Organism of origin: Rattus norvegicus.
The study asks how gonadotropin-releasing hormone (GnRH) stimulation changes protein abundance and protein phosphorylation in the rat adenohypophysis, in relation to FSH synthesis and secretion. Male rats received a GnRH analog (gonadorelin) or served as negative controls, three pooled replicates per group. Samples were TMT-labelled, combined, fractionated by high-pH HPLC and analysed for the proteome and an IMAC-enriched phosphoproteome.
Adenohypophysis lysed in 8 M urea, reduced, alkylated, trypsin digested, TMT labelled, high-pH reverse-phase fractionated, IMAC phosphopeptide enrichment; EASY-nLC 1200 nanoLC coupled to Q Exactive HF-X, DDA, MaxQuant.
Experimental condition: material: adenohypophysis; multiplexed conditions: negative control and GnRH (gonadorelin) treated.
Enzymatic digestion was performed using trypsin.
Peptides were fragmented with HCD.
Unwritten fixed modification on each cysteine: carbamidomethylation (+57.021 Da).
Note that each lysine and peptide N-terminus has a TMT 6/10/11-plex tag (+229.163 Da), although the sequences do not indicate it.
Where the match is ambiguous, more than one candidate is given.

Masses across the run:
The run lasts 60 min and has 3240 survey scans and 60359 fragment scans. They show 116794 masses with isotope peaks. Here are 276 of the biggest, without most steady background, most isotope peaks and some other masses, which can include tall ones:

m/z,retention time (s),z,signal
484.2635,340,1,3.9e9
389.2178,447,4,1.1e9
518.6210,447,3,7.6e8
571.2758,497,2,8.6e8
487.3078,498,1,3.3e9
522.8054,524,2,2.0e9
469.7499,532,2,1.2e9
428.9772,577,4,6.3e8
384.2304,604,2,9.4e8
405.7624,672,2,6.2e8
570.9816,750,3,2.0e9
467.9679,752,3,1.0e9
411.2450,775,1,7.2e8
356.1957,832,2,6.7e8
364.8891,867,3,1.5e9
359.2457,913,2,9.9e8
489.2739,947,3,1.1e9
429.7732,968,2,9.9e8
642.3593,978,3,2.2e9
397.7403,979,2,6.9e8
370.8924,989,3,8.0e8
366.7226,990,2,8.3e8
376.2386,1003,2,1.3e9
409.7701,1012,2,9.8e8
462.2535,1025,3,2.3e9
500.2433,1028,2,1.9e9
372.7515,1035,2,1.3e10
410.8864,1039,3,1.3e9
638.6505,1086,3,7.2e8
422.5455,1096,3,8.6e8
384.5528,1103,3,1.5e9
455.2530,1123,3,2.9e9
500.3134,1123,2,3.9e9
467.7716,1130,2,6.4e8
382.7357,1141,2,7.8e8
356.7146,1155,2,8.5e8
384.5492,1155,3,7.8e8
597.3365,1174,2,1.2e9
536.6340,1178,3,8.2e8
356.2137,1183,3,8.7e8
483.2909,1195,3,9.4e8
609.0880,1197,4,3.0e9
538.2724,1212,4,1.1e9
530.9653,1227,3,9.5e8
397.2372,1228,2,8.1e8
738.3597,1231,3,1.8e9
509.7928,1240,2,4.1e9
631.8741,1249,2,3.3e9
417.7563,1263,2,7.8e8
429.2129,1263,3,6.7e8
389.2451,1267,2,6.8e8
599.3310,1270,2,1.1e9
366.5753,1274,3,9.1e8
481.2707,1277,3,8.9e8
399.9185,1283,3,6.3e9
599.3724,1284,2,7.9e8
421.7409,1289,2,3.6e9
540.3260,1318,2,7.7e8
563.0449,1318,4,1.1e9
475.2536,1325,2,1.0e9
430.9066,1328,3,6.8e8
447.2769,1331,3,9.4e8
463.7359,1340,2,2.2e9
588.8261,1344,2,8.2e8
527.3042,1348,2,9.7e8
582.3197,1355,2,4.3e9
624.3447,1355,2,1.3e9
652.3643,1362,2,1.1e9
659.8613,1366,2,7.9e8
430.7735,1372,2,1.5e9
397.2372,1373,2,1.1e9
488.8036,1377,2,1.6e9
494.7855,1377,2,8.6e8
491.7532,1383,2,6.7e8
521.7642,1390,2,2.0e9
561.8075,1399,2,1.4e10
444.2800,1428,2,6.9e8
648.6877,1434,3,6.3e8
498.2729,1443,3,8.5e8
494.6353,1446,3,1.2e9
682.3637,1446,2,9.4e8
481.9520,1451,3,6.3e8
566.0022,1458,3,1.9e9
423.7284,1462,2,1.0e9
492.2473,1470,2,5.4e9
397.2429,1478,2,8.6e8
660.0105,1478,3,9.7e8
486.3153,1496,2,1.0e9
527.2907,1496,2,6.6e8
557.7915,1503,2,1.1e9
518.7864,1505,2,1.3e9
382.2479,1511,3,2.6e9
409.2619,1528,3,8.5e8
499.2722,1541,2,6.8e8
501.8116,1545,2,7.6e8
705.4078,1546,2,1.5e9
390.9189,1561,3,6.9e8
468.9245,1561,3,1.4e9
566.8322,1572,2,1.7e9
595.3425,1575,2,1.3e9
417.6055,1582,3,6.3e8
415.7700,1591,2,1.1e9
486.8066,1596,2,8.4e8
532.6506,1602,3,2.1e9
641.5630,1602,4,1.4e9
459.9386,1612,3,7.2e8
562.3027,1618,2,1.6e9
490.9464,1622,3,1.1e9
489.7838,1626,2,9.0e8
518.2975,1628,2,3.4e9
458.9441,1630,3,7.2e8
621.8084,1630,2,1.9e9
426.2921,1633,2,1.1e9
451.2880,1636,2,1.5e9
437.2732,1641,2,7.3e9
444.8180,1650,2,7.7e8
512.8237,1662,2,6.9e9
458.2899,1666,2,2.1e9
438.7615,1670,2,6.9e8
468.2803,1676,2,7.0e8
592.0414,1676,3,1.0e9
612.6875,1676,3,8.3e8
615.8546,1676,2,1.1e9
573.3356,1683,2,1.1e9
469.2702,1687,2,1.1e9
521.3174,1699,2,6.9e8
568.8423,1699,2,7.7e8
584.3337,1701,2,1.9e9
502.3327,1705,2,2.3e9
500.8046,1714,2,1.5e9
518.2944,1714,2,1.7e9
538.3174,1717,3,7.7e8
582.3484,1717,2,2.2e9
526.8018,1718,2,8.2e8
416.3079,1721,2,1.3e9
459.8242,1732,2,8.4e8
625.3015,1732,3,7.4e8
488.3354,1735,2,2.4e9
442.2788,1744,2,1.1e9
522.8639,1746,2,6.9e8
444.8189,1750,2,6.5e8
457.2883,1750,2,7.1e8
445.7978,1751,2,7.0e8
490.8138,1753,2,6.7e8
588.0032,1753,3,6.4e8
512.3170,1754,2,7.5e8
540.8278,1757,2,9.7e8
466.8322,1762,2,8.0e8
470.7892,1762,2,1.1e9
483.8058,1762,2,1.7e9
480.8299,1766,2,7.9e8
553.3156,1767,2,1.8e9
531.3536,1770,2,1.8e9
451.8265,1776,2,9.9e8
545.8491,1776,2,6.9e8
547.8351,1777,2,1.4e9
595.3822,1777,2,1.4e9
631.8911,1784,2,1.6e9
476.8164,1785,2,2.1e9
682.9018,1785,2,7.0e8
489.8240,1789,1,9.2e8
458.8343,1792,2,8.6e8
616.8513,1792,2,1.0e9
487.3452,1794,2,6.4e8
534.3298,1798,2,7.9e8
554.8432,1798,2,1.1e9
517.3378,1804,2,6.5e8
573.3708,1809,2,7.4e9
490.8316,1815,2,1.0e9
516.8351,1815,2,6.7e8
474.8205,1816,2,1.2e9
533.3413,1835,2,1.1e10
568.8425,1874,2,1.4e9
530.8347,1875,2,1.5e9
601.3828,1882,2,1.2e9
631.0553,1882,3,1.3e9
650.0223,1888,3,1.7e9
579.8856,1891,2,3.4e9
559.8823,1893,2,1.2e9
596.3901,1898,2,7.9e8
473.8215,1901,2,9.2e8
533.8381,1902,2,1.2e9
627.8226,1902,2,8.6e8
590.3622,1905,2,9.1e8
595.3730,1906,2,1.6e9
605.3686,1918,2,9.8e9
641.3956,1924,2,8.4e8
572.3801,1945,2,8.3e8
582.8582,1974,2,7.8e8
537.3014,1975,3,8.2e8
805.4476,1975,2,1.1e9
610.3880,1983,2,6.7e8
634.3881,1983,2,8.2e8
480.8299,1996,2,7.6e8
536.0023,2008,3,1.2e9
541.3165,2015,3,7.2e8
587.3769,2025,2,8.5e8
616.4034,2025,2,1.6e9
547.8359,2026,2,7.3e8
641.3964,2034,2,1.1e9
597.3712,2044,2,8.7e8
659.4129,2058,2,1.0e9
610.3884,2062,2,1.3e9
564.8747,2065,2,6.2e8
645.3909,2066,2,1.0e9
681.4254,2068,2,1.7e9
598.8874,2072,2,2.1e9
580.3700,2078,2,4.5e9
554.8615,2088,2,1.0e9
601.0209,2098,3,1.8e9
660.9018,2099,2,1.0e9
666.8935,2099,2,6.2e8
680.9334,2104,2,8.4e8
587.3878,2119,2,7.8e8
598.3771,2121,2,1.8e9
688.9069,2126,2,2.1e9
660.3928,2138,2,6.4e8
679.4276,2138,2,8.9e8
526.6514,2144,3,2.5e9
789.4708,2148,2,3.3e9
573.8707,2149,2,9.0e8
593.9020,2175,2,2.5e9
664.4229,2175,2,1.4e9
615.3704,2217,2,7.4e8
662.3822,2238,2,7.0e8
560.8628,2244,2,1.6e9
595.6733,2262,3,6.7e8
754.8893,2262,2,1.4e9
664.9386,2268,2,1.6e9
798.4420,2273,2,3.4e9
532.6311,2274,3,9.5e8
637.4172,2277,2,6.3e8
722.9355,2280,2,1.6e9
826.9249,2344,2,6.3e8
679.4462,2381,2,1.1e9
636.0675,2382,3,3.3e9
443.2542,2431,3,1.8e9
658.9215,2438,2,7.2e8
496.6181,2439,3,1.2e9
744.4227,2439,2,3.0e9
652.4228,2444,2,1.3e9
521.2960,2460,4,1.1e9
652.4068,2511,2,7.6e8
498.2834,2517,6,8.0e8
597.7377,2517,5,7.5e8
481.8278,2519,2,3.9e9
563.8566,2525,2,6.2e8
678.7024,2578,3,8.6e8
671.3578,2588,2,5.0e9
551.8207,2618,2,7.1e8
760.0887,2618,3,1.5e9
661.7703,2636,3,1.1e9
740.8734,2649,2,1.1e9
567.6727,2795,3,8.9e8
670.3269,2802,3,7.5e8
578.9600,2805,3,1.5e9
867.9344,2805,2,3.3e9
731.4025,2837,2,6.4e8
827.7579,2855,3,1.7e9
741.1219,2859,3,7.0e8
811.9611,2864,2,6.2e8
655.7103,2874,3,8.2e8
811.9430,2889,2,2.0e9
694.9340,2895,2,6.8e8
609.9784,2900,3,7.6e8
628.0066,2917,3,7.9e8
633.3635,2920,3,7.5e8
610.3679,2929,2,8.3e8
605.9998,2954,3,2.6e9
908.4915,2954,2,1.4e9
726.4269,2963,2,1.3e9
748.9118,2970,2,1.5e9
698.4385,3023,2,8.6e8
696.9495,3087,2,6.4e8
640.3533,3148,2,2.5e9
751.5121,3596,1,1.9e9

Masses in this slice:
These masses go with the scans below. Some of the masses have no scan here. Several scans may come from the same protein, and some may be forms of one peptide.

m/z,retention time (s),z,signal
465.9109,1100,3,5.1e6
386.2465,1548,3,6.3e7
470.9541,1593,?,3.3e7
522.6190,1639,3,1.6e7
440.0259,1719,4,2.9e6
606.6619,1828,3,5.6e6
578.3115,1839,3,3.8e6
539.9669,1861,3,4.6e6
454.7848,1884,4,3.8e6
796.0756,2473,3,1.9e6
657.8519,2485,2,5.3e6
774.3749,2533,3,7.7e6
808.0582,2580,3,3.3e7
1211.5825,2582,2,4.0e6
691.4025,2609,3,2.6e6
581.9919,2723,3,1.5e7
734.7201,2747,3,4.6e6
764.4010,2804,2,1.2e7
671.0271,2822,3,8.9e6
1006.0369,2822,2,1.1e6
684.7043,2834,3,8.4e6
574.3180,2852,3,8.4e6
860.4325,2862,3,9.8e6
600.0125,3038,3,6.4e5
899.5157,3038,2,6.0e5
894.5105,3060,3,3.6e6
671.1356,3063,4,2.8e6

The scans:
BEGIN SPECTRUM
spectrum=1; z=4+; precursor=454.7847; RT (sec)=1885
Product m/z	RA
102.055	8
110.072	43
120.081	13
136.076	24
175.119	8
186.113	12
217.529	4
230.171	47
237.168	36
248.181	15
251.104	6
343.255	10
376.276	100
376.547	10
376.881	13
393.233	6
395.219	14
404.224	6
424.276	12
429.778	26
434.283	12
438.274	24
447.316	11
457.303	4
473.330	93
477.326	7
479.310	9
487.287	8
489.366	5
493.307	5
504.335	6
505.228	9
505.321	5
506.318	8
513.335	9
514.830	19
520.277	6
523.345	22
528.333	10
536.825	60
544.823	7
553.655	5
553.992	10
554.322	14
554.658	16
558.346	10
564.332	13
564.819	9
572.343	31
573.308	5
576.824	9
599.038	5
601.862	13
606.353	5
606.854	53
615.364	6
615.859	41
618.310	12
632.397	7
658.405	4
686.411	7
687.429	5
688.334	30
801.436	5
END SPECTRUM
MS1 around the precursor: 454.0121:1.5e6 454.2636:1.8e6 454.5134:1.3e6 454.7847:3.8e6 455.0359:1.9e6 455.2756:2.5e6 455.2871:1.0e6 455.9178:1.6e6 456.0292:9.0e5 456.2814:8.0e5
Labelled peaks:
tag ion	230.171
y2++	237.168
y1	376.276
b4++	429.778
y2	473.330
b5++	479.310
b6++	536.825
b7++	572.343
b8-H2O++	606.854
b8++	615.859
Suggested sequence: VKGDVDASLPK, 99%
Protein: AHNAK nucleoprotein (Ahnak, A0ABK0LFP9)

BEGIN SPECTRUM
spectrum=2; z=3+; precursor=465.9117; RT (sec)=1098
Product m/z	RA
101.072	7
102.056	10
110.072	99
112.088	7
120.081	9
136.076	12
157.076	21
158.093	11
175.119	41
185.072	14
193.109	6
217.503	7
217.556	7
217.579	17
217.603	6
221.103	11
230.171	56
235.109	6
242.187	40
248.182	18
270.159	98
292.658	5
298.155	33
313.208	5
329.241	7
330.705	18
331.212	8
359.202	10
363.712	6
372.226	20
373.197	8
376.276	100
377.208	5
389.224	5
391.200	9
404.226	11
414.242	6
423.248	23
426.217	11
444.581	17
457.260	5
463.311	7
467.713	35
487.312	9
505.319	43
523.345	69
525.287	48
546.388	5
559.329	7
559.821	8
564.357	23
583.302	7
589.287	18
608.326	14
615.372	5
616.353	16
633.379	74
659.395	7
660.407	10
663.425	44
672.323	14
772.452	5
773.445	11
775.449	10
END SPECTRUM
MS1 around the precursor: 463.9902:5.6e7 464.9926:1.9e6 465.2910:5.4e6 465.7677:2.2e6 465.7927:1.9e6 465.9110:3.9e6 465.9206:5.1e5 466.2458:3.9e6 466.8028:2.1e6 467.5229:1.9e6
Labelled peaks:
Imm-H	110.072
Imm-F	120.081
tag ion	230.171
y3++	330.705
y4-CH4SO++	372.226
y1	376.276
b1	377.208
y4++	404.226
precursor-CH4SO+++	444.581
y2	523.345
b3-CH4SO	525.287
b3	589.287
y3	660.407
b4-CH4SO	672.323
Suggested sequence: M[Oxidation]PDM[Oxidation]HFK, 99%
Protein: AHNAK nucleoprotein (Ahnak, A0ABK0LFP9)

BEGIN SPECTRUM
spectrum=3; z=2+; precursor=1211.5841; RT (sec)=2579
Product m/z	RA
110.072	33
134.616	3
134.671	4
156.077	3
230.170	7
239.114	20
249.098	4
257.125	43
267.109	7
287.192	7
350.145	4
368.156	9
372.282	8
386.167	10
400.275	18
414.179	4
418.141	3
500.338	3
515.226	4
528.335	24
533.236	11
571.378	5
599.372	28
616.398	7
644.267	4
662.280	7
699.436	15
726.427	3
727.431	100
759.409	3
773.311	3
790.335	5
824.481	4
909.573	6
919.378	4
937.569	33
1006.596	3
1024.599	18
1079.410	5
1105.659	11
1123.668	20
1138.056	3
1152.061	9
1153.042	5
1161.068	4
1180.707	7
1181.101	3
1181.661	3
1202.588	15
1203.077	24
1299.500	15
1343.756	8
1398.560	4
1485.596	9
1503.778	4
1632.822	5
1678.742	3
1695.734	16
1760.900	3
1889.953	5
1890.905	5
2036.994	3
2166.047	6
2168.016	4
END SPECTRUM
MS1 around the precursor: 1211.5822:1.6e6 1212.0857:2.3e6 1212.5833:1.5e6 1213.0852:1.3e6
Labelled peaks:
Imm-H	110.072
tag ion	230.170
y2-H2O	239.114
int EH-H2O	249.098
y2	257.125
int EH	267.109
b1	287.192
y3-H2O	368.156
a2	372.282
y3	386.167
b2	400.275
int FEH	414.179
int CEQ	418.141
a3	500.338
y4-H2O	515.226
b3	528.335
y4	533.236
a4	571.378
b4	599.372
y5-H2O	644.267
y5	662.280
a5	699.436
b5	727.431
y6-NH3	773.311
y6	790.335
b6	824.481
a7	909.573
y7	919.378
b7	937.569
b8-H2O	1006.596
b8	1024.599
y8	1079.410
b9-H2O	1105.659
b9	1123.668
b18++	1152.061
precursor-H2O++	1202.588
precursor-NH3++	1203.077
y10	1299.500
b11	1343.756
y11	1398.560
y12	1485.596
b12	1503.778
b13	1632.822
y14	1695.734
b14	1760.900
b16	2036.994
b17	2166.047
Suggested sequence: GIQAQPISVGYCEQEFEHT, 99%
Protein: Beta-hexosaminidase subunit alpha (Hexa, Q641X3)

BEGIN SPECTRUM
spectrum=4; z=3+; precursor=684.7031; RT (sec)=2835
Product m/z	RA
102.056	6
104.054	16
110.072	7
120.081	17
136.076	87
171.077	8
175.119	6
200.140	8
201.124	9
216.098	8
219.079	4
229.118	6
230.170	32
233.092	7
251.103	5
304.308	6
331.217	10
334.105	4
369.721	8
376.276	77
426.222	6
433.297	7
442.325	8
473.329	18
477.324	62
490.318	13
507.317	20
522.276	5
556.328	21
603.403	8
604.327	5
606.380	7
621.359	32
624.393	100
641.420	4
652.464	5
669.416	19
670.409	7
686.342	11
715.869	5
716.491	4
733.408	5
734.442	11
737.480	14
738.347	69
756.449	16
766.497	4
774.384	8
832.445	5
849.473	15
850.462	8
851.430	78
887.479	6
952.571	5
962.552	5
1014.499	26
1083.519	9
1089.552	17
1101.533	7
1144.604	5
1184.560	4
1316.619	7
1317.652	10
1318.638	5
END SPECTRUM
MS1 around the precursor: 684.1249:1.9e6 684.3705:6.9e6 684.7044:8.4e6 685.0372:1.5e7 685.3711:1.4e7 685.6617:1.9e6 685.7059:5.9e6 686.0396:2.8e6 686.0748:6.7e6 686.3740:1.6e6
Labelled peaks:
Imm-M	104.054
tag ion	230.170
b1	331.217
int MSD	334.105
y1	376.276
y2	507.317
b3	556.328
y3-NH3	604.327
y3	621.359
a4	641.420
b4	669.416
y4	734.442
b5	756.449
y5-NH3	832.445
y5	849.473
b6	887.479
y6	962.552
b8	1089.552
b10	1317.652
Suggested sequence: TPQISMSDIDLNMK picked at isotope +1, 99%
Protein: AHNAK nucleoprotein (Ahnak, A0ABK0LFP9)

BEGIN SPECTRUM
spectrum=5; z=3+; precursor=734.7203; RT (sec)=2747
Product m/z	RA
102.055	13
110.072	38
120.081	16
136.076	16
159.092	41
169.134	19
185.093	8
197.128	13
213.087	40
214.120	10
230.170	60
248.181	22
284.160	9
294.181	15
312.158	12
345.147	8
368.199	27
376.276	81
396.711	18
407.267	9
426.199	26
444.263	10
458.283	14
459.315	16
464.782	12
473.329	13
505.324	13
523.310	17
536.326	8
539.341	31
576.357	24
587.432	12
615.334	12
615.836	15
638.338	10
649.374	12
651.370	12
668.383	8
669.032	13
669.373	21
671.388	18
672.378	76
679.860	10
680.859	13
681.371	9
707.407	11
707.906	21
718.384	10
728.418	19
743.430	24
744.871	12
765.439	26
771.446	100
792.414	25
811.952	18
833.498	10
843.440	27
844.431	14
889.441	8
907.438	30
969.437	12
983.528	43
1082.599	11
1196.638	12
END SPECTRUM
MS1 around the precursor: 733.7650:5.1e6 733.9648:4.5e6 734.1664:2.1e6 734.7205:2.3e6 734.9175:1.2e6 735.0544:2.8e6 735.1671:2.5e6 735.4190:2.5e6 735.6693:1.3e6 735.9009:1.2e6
Labelled peaks:
tag ion	230.170
int DVP	312.158
y4++	368.199
y1	376.276
y5++	396.711
int PDVN	426.199
b2	444.263
y2-CH4SO	459.315
y2	523.310
b3-H2O	539.341
y3	638.338
b4	672.378
y5-CH4SO	728.418
b5	771.446
y5	792.414
y6-CH4SO	843.440
y6	907.438
b7	983.528
b8	1082.599
b9	1196.638
Suggested sequence: VDIDVPDVNVDGPDM[Oxidation]K, 99%
Protein: AHNAK nucleoprotein (Ahnak, A0ABK0LFP9)

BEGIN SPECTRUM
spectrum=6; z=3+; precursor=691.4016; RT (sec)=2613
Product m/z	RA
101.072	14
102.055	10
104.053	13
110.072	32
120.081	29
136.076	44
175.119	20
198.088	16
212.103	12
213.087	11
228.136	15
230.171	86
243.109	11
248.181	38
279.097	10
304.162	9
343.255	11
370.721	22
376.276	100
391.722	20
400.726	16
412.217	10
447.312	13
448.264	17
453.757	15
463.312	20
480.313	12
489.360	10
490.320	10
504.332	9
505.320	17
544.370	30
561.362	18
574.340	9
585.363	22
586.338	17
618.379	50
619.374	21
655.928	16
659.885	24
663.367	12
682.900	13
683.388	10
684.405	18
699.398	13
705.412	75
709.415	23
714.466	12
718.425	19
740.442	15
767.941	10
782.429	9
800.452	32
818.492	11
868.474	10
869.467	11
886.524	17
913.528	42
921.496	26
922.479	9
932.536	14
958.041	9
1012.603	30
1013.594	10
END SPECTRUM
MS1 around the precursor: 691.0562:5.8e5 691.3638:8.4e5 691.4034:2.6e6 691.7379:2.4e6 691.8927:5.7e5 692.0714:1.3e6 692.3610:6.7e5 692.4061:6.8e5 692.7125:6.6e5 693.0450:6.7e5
Labelled peaks:
Imm-Q	101.072
tag ion	230.171
int GGQ	243.109
y1	376.276
y2	504.332
y3	561.362
b3	585.363
y4	618.379
b4	699.398
y5	705.412
b5-H2O	782.429
b5	800.452
y6	818.492
b6	913.528
y7	932.536
b7	1012.603
Suggested sequence: NIQNTLVQNLSGGQK, 98%
Protein: ATP-binding cassette, subfamily A (ABC1), member 8a (Abca8a, D3ZCF8)

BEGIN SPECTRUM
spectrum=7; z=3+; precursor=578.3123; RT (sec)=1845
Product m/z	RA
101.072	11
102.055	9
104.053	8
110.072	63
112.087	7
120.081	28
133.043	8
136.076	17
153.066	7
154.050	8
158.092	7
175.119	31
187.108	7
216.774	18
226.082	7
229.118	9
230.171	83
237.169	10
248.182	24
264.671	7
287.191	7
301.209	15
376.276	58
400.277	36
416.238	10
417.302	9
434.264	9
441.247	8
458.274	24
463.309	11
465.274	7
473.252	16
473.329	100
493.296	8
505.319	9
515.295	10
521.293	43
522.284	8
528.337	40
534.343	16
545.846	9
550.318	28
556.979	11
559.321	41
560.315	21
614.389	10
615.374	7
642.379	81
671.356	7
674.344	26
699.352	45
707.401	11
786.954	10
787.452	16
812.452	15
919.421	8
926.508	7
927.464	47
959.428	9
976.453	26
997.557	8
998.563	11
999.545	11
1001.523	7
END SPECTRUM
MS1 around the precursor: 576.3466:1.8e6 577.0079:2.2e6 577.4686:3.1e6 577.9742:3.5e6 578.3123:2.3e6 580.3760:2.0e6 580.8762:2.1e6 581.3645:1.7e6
Labelled peaks:
Imm-E	102.055
Imm-M	104.053
tag ion	230.171
y2++	237.169
b1	287.191
y1	376.276
b2	416.238
b3	473.252
y2	473.329
precursor-CH4SO+++	556.979
a5	671.356
b5	699.352
y4	707.401
b7	927.464
Suggested sequence: GEGPELDVSM[Oxidation]PK, 99%
Protein: AHNAK nucleoprotein (Ahnak, A0ABK0LFP9)
Likely also present: AVQNIGNMDTPVSR, charge 3, m/z 577.64; its peaks: y1 175.119, b2 400.277, y4 458.274, b3 528.337, y5 559.321, b4 642.379, y6 674.344, y9 976.453

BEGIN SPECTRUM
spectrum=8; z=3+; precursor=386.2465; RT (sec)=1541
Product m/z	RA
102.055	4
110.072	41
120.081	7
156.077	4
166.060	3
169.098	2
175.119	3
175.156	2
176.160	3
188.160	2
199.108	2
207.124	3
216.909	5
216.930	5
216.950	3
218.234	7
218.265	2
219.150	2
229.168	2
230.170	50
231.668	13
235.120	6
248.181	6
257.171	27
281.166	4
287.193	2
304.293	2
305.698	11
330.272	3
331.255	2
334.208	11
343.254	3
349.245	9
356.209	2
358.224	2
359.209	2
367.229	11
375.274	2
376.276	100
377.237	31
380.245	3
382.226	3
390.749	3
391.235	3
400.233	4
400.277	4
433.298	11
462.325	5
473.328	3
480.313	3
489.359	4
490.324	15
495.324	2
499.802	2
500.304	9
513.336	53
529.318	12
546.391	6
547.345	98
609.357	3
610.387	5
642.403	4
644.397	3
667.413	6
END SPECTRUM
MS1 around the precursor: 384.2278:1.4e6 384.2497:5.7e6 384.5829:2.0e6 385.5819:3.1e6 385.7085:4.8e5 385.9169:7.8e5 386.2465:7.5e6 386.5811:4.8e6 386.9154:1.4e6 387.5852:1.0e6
Labelled peaks: no ion series assigned
Suggested sequence: no reliable match

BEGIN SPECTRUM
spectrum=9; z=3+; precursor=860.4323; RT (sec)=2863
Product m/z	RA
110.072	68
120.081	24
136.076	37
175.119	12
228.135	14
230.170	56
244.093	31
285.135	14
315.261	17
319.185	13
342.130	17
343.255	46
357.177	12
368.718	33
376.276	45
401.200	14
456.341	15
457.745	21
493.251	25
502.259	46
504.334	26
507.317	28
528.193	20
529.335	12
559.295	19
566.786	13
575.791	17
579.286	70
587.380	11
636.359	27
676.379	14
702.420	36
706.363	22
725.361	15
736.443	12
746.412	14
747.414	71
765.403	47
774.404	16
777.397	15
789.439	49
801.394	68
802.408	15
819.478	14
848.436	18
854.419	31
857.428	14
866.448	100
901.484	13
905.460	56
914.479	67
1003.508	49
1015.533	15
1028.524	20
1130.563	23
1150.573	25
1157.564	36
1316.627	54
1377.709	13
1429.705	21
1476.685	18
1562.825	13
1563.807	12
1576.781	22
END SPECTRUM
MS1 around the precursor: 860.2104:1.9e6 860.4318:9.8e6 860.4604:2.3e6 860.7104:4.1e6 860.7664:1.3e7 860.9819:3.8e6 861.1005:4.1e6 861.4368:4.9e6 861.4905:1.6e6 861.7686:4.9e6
Labelled peaks:
Imm-H	110.072
Imm-F	120.081
tag ion	230.170
int FH	285.135
a1	315.261
int PED	342.130
b1	343.255
y1	376.276
b2	456.341
y6-H2O++	493.251
y6++	502.259
y2	507.317
int PEDAD	528.193
y7-H2O++	566.786
y7++	575.791
b3	587.380
y3	636.359
y10++	725.361
y4	765.403
b5	789.439
y5-H2O	848.436
b13++	857.428
y5	866.448
y6	1003.508
b7	1015.533
b8	1130.563
y7	1150.573
b10	1316.627
b11	1429.705
b12	1576.781
Suggested sequence: ILMDSPEDADIFHTEEMK, 99%
Protein: 5'-AMP-activated protein kinase subunit beta-1 (Prkab1, P80386)

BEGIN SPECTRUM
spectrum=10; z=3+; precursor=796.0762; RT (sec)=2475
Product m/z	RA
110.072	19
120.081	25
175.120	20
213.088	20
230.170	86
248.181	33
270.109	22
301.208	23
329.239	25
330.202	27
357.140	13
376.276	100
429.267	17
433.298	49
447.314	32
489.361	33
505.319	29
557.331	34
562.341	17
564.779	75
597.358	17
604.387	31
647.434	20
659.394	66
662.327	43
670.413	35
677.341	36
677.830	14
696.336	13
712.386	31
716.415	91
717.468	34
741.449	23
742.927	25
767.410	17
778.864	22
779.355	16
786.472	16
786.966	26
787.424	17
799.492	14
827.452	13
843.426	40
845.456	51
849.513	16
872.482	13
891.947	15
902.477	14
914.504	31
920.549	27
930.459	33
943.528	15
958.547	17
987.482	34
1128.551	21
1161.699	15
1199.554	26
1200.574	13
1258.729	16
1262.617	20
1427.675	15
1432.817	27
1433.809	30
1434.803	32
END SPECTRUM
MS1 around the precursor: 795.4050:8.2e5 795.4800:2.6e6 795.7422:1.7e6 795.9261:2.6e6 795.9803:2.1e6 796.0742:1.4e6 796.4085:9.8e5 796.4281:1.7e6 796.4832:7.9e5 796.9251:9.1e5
Labelled peaks:
tag ion	230.170
int GPD	270.109
y4++	330.202
int SGPD	357.140
y1	376.276
y2	433.298
y3	562.341
b4	597.358
y4	659.394
b5	712.386
y5	716.415
y6-H2O	827.452
b6	843.426
y6	845.456
b7	930.459
y7	958.547
b8	987.482
b10	1199.554
b12	1427.675
Suggested sequence: GPNVDMSGPDVEIEGPEGK picked at isotope +1, 99%
Protein: AHNAK nucleoprotein (Ahnak, A0ABK0LFP9)

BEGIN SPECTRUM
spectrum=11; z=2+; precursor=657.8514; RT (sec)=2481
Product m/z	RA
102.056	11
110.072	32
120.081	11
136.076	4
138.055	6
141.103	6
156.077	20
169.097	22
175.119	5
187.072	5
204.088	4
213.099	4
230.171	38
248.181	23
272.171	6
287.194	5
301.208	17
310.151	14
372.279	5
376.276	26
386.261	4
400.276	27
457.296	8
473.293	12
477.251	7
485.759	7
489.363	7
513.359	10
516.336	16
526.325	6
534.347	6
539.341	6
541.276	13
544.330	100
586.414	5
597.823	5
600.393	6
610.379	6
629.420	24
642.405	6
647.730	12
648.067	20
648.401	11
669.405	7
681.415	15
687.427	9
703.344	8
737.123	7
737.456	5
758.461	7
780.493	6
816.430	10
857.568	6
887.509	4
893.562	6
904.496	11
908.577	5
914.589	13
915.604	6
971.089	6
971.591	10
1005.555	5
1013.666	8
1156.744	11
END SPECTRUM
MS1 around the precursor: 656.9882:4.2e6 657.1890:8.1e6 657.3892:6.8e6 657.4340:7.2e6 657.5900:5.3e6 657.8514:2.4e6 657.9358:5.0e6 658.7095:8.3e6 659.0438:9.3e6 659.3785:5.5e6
Labelled peaks:
Imm-E	102.056
Imm-H	110.072
Imm-F	120.081
y1	156.077
y2	213.099
tag ion	230.171
y3	310.151
b3	513.359
b4	642.405
b6	904.496
b7	1005.555
Suggested sequence: VLAEFDTPGH, 75% / something else, 25%
Protein: Beta-hexosaminidase subunit alpha (Hexa, Q641X3), if the peptide is right

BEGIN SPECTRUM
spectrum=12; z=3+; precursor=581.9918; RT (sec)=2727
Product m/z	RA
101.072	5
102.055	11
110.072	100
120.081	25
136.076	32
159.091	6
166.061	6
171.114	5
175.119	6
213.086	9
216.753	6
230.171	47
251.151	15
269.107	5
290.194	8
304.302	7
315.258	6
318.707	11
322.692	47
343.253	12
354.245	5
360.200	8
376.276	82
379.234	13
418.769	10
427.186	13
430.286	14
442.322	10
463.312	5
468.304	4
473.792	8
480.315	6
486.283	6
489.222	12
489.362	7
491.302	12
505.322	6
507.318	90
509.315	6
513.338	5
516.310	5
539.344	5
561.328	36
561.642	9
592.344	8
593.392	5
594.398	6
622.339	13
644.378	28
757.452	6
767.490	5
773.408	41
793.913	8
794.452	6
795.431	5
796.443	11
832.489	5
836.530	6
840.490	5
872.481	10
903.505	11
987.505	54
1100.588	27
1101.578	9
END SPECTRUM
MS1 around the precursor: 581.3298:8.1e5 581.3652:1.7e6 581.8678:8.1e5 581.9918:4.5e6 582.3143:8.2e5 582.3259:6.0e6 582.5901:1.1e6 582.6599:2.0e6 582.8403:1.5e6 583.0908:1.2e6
Labelled peaks:
Imm-H	110.072
int PD	213.086
tag ion	230.171
int LH	251.151
int HM	269.107
a1	315.258
y3++	322.692
b1	343.253
y1	376.276
y4++	379.234
int PDVD	427.186
b2	430.286
y6++	486.283
y2	507.318
b3	561.328
y3	644.378
b5	773.408
b6	872.481
b7	987.505
b8	1100.588
Suggested sequence: ISMPDVDLHMK, 99%
Protein: AHNAK nucleoprotein (Ahnak, A0ABK0LFP9)

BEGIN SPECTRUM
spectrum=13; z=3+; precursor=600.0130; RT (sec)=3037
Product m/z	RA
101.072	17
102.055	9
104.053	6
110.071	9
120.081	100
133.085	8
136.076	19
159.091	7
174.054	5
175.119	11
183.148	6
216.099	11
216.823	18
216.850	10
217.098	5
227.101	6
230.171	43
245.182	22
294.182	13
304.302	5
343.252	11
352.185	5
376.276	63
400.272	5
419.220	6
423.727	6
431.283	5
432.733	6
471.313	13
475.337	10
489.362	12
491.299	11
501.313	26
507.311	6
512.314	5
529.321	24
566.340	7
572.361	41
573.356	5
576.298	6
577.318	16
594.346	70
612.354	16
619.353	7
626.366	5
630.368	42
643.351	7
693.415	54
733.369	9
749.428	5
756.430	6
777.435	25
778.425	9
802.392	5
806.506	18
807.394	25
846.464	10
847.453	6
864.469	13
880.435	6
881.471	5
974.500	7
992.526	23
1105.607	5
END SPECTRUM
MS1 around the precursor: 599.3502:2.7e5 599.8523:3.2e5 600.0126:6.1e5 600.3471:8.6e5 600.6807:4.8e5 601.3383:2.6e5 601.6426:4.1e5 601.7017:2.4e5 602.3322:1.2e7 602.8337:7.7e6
Labelled peaks:
Imm-Q	101.072
Imm-E	102.055
Imm-F	120.081
Imm-W	159.091
int SQ	216.099
tag ion	230.171
y1	376.276
b2	400.272
b3	529.321
y2-NH3	577.318
y2	594.346
b4-H2O	612.354
b4	630.368
y3	693.415
y10++	756.430
b5	777.435
y4	806.506
b6-H2O	846.464
b6	864.469
b7	992.526
b8	1105.607
Suggested sequence: GLETFSQLVW[Dioxidation]K, 90%
Protein: Beta-hexosaminidase subunit alpha (Hexa, Q641X3)

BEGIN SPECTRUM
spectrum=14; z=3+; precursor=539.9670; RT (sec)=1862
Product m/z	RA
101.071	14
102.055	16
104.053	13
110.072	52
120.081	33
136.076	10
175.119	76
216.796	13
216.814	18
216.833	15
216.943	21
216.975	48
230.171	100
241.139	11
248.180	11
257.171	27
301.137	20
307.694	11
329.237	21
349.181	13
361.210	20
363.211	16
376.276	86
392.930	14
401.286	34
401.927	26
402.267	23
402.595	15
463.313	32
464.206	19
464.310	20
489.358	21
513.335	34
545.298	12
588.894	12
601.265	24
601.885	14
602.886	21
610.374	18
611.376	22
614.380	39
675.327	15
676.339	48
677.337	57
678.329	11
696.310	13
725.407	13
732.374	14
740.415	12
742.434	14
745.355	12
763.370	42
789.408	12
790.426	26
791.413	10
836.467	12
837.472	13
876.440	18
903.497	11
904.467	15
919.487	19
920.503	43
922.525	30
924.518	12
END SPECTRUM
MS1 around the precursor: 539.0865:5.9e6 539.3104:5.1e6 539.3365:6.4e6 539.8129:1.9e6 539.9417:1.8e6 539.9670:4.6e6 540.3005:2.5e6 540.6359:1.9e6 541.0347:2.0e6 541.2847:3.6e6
Labelled peaks:
Imm-Q	101.071
Imm-M	104.053
Imm-H	110.072
tag ion	230.171
y2++	257.171
y3++	307.694
b1	361.210
y4-NH3++	363.211
y1	376.276
y2	513.335
b3	545.298
y3	614.380
b4	676.339
y4-NH3	725.407
y4	742.434
b5-H2O	745.355
b5	763.370
b6	876.440
Suggested sequence: MPSMSIQTHK, 99%
Protein: AHNAK nucleoprotein (Ahnak, A0ABK0LFP9)

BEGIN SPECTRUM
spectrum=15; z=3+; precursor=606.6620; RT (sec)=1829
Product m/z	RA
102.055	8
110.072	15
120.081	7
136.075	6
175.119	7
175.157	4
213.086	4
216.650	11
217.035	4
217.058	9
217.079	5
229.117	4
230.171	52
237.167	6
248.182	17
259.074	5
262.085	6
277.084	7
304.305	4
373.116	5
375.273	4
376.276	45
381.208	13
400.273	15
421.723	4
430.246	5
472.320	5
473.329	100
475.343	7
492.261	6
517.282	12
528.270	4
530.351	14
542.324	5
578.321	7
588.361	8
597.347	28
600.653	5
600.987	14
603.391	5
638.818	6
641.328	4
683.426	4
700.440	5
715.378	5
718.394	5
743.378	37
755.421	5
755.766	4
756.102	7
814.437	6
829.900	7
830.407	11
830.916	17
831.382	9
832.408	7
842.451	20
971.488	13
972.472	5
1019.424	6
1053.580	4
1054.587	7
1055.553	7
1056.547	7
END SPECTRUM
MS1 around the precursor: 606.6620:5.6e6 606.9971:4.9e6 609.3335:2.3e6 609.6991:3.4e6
Labelled peaks:
Imm-E	102.055
tag ion	230.171
y2++	237.167
y1	376.276
b2	430.246
y2	473.329
b3	517.282
precursor-H2O+++	600.653
precursor-NH3+++	600.987
y4-NH3	683.426
a5	715.378
b5	743.378
b6	842.451
b7	971.488
Suggested sequence: AESPEVEM[Oxidation]NLPK, 99%
Protein: AHNAK nucleoprotein (Ahnak, A0ABK0LFP9)

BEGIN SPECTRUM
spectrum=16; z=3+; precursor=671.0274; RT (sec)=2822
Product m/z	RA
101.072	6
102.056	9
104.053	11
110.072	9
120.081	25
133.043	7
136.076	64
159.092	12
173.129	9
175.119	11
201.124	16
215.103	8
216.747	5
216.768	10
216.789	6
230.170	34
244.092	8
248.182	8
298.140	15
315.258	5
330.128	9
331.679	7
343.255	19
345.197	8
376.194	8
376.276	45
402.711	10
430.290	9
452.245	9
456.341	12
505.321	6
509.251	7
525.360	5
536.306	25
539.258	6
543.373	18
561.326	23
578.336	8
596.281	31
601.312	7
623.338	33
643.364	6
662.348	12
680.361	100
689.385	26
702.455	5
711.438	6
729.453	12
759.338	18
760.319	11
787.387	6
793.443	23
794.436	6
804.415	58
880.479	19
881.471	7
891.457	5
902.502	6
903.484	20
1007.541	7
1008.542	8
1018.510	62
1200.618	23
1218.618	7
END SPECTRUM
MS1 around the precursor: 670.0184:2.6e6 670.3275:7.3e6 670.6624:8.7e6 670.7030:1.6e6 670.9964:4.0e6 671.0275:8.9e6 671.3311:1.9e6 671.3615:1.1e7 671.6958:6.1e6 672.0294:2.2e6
Labelled peaks:
Imm-Q	101.072
Imm-M	104.053
Imm-C(cam)	133.043
int LS-CO	173.129
int LS	201.124
int DV	215.103
tag ion	230.170
int QD	244.092
a1	315.258
int DVD	330.128
y4-H2O++	331.679
b1	343.255
y1	376.276
b2	430.290
y2	536.306
b3	561.326
y3	623.338
y4-H2O	662.348
y4	680.361
b4	689.385
b5-NH3	787.387
y5	793.443
b5	804.415
y6	880.479
b6	903.484
b7	1018.510
b9-H2O	1200.618
b9	1218.618
Suggested sequence: ISMQDVDLSLGSCK, 99%
Protein: AHNAK nucleoprotein (Ahnak, A0ABK0LFP9)
Likely also present: LISWYDNEYGYSNR, charge 3, m/z 670.33; its peaks: y1 175.119, y3 376.194, b2 456.341, y4 539.258, b3 543.373, y5 596.281, b4 729.453, y6 759.338, b6 1007.541

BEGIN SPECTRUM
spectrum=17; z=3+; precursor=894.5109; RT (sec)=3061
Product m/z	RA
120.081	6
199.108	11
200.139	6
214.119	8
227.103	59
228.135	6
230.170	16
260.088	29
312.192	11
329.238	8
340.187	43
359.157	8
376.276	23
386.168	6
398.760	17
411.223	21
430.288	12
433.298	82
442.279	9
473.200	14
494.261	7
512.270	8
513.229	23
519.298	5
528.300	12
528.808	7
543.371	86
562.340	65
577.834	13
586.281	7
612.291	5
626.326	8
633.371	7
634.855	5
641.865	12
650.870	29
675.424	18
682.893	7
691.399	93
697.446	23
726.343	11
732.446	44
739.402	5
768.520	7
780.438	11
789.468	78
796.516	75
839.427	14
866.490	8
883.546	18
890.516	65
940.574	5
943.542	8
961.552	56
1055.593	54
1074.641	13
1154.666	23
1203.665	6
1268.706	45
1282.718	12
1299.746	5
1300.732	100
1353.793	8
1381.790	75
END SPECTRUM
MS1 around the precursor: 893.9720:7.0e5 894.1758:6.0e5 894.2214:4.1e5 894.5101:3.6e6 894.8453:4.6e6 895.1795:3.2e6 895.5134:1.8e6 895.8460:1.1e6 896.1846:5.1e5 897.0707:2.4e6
Labelled peaks:
int PE-CO	199.108
int NL-CO	200.139
int VN	214.119
int PE	227.103
int NL	228.135
tag ion	230.170
int SGD	260.088
int TLP	312.192
b1	329.238
int LPE	340.187
int VSGD	359.157
y1	376.276
int GDVN	386.168
int PEIA	411.223
b2	430.288
y2	433.298
int PEIAT	512.270
int PGVSGD	513.229
b3	543.371
y3	562.340
y11-H2O++	641.865
y11++	650.870
y4	675.424
b5	697.446
y5	732.446
a6	768.520
y6	789.468
b6	796.516
b7	883.546
y7	890.516
b8	940.574
y8-H2O	943.542
y8	961.552
b9	1055.593
y9	1074.641
b10	1154.666
b11	1268.706
y11-H2O	1282.718
y11	1300.732
a12	1353.793
b12	1381.790
Suggested sequence: VTLPGVSGDVNLPEIATGGLEGK, 99%
Protein: AHNAK nucleoprotein (Ahnak, A0ABK0LFP9)

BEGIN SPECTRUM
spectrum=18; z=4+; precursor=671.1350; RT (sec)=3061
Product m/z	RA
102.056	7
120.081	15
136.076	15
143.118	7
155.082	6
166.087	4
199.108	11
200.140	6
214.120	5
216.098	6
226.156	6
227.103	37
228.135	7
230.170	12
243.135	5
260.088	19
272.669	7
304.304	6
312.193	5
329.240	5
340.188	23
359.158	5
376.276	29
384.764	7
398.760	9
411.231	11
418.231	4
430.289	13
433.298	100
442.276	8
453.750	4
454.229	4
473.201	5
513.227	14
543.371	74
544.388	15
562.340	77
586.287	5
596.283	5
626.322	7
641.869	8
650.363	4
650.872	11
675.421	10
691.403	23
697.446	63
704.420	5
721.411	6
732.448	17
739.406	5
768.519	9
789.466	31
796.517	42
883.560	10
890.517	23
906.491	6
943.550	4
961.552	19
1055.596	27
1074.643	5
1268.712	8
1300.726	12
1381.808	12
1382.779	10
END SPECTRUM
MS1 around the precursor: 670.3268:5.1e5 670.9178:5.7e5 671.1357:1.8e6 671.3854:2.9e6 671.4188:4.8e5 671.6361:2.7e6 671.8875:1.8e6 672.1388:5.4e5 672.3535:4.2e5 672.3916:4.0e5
The same neutral mass as scan 17, at another charge and at about the same time. Shared peaks include that scan's y4, y5, y6, y7, y8, y9, y11 and y11++.
Labelled peaks:
Imm-E	102.056
int PG	155.082
int PE-CO	199.108
int NL-CO	200.140
int VN	214.120
int TGG	216.098
int PE	227.103
int NL	228.135
tag ion	230.170
int EI	243.135
int SGD	260.088
y3-H2O++	272.669
int TLP	312.193
b1	329.240
int LPE	340.188
int VSGD	359.158
y1	376.276
b2	430.289
y2	433.298
int NLPE	454.229
b3	543.371
y3	562.340
y11-H2O++	641.869
y11++	650.872
y4	675.421
b5	697.446
y5	732.448
a6	768.519
y6	789.466
b6	796.517
b7	883.560
y7	890.517
y8-H2O	943.550
y8	961.552
b9	1055.596
y9	1074.643
b11	1268.712
y11	1300.726
b12	1381.808
Suggested sequence: VTLPGVSGDVNLPEIATGGLEGK, 99%
Protein: AHNAK nucleoprotein (Ahnak, A0ABK0LFP9)

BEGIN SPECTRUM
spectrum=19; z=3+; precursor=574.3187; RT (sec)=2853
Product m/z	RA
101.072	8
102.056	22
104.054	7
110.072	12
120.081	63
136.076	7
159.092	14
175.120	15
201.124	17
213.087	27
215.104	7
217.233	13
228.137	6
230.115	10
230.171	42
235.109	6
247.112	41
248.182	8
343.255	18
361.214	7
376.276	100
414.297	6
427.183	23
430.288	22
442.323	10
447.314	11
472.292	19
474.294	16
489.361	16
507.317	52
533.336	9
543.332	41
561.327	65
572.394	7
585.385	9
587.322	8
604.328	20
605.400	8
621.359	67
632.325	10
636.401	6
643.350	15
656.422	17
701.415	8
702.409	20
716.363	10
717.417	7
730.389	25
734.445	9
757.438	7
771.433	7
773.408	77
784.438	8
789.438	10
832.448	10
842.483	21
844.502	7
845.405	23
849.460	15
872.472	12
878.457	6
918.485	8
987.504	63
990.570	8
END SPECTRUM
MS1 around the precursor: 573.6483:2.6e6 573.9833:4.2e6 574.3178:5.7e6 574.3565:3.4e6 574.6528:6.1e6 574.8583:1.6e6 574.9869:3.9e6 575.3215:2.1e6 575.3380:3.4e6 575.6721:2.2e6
Labelled peaks:
Imm-M	104.054
int PD	213.087
int DV	215.104
int LN	228.137
tag ion	230.171
b1	343.255
y1	376.276
int PDVD	427.183
b2	430.288
y2	507.317
a3	533.336
b3	561.327
y3-NH3	604.328
y3	621.359
y4-NH3	717.417
y4	734.445
b5	773.408
y5-NH3	832.448
b6	872.472
b7	987.504
Suggested sequence: ISMPDVDLNMK, 99%
Protein: AHNAK nucleoprotein (Ahnak, A0ABK0LFP9)

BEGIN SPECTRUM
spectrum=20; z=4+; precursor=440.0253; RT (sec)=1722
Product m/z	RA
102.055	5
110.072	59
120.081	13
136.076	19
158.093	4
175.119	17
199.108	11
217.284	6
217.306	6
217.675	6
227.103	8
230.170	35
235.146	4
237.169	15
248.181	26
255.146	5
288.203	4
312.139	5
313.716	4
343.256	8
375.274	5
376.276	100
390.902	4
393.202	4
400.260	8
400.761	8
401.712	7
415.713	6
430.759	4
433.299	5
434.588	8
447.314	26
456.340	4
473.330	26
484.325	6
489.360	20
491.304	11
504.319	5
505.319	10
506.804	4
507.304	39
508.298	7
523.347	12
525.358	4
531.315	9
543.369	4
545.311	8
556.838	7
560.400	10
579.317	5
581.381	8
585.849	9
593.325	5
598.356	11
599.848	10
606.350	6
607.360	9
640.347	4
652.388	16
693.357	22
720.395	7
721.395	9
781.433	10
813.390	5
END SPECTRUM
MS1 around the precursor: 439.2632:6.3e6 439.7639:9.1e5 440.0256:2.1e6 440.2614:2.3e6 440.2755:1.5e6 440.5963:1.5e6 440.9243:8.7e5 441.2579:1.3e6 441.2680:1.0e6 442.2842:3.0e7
Labelled peaks:
tag ion	230.170
y2++	237.169
y1	376.276
b3++	400.260
y2	473.330
b5++	507.304
b6++	556.838
b7-H2O++	598.356
b7++	607.360
Suggested sequence: KPDVDVTAPK, 98%
Protein: AHNAK nucleoprotein (Ahnak, A0ABK0LFP9)

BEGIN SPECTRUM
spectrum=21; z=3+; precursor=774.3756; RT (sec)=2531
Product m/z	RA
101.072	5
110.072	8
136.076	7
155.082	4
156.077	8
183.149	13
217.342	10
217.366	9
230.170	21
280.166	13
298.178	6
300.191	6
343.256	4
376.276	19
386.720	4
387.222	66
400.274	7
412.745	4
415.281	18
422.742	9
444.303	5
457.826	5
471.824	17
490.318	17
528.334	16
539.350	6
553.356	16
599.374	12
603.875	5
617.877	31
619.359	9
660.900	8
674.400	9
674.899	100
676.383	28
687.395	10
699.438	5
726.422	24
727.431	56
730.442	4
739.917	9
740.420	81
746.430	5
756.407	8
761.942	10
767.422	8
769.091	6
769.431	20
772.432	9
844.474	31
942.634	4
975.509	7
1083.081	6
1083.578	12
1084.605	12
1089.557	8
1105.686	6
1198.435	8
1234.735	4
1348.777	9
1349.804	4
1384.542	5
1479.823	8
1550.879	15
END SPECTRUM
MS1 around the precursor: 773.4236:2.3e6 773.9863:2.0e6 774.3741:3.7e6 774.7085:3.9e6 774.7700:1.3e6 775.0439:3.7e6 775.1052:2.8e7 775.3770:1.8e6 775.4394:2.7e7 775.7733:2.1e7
Against scan 3, this peptide measures about 101.05 Da lighter. Shared peaks include that scan's b2, b3, b4 and b5. Shifted by that mass: scan 3's y2 to 156.077 (y1 here), y10 to 1198.435 (y9 here), y12 to 1384.542 (y11 here).
Labelled peaks:
Imm-Q	101.072
Imm-H	110.072
Imm-Y	136.076
y1	156.077
tag ion	230.170
b2	400.274
b3	528.334
b4	599.374
a5	699.438
b5	727.431
y9	1198.435
y11	1384.542
Suggested sequence: GIQAQPISVGYCEQEFEH, 85% / something else, 15%
Protein: Beta-hexosaminidase subunit alpha (Hexa, Q641X3)

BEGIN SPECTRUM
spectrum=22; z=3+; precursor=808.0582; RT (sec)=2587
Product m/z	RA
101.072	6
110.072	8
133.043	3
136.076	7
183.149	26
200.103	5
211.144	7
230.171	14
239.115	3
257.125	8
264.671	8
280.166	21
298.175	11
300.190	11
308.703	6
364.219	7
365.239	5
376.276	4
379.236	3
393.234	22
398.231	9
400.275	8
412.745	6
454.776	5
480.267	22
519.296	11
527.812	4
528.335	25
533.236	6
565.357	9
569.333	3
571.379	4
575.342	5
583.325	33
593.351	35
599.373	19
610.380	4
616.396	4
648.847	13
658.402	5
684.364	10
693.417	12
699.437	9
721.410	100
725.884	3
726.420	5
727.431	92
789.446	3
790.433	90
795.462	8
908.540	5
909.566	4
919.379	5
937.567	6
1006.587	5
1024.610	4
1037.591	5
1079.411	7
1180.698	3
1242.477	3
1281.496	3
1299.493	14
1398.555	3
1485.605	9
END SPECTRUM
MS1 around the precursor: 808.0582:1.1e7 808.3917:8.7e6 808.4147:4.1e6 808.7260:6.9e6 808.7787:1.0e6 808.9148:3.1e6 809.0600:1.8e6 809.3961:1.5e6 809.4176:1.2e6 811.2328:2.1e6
Same neutral mass as scan 3, in a different charge state and at about the same time. The peaks in common include scan 3's b7, y2, y4, y7, y8, y10, y11 and y12.
Labelled peaks:
Imm-Q	101.072
Imm-H	110.072
Imm-C(cam)	133.043
Imm-Y	136.076
tag ion	230.171
y2-H2O	239.115
y2	257.125
int PIS-H2O	280.166
int PIS	298.175
int ISV	300.190
b2	400.275
b3	528.335
y4	533.236
a4	571.379
b4	599.373
a5	699.437
b5	727.431
y7	919.379
b7	937.567
b8-H2O	1006.587
y8	1079.411
b10	1180.698
y9	1242.477
y10-H2O	1281.496
y10	1299.493
y11	1398.555
y12	1485.605
Suggested sequence: GIQAQPISVGYCEQEFEHT, 99%
Protein: Beta-hexosaminidase subunit alpha (Hexa, Q641X3)

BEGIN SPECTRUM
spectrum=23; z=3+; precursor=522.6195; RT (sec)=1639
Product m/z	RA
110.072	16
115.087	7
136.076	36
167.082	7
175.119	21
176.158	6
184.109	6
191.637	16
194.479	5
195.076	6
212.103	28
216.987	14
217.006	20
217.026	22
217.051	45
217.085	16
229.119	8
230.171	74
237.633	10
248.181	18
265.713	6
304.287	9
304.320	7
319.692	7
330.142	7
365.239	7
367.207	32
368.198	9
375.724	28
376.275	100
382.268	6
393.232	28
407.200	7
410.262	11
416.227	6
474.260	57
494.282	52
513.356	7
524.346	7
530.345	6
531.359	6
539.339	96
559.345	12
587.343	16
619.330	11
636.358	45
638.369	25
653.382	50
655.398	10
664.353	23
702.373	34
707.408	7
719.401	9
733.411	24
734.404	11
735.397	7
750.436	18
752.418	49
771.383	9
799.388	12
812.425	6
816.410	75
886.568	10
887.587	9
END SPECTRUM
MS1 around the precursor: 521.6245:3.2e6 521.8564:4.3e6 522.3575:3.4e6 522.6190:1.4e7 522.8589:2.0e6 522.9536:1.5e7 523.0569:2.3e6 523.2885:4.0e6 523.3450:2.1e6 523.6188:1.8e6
Labelled peaks: no ion series assigned
Suggested sequence: unknown

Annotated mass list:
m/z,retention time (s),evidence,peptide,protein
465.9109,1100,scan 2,M[Oxidation]PDM[Oxidation]HFK,Ahnak
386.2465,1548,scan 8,unassigned,-
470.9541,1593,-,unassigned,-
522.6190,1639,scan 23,unassigned,-
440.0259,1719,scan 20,KPDVDVTAPK,Ahnak
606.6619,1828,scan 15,AESPEVEM[Oxidation]NLPK,Ahnak
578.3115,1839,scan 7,GEGPELDVSM[Oxidation]PK,Ahnak
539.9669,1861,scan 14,MPSMSIQTHK,Ahnak
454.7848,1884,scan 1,VKGDVDASLPK,Ahnak
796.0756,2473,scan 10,GPNVDMSGPDVEIEGPEGK picked at isotope +1,Ahnak
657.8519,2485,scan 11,VLAEFDTPGH (uncertain),"Hexa, if the peptide is right"
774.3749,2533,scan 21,GIQAQPISVGYCEQEFEH,Hexa
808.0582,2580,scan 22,GIQAQPISVGYCEQEFEHT,Hexa
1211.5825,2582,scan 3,GIQAQPISVGYCEQEFEHT,Hexa
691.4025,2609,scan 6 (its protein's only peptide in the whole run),NIQNTLVQNLSGGQK,Abca8a (rests on one peptide)
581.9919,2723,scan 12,ISMPDVDLHMK,Ahnak
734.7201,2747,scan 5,VDIDVPDVNVDGPDM[Oxidation]K,Ahnak
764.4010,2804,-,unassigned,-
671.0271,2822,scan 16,ISMQDVDLSLGSCK,Ahnak
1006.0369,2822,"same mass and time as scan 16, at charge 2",ISMQDVDLSLGSCK,Ahnak
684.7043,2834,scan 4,TPQISMSDIDLNMK picked at isotope +1,Ahnak
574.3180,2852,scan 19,ISMPDVDLNMK,Ahnak
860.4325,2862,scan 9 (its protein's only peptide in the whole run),ILMDSPEDADIFHTEEMK,Prkab1 (rests on one peptide)
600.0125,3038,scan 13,GLETFSQLVW[Dioxidation]K,Hexa
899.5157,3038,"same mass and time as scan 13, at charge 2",GLETFSQLVW[Dioxidation]K,Hexa
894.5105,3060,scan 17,VTLPGVSGDVNLPEIATGGLEGK,Ahnak
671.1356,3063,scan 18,VTLPGVSGDVNLPEIATGGLEGK,Ahnak

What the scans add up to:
- Scans 1, 2, 4, 5, 7, 10, 12, 14, 15, 16, 17, 18, 19 and 20: 13 peptides of AHNAK nucleoprotein (Ahnak, A0ABK0LFP9). These scans cover residues 497-519, 537-550, 922-933, 976-986, 1043-1054, 1208-1214, 1218-1228, 1718-1727, 2236-2254, 2286-2296, 2810-2819, 4244-4257 and 4616-4631 of its 5678 residues.
- Scans 3, 13, 21 and 22: 3 peptides of Beta-hexosaminidase subunit alpha (Hexa, Q641X3). These scans cover residues 138-148 and 510-528 of its 528 residues. Scan 11 may belong here too.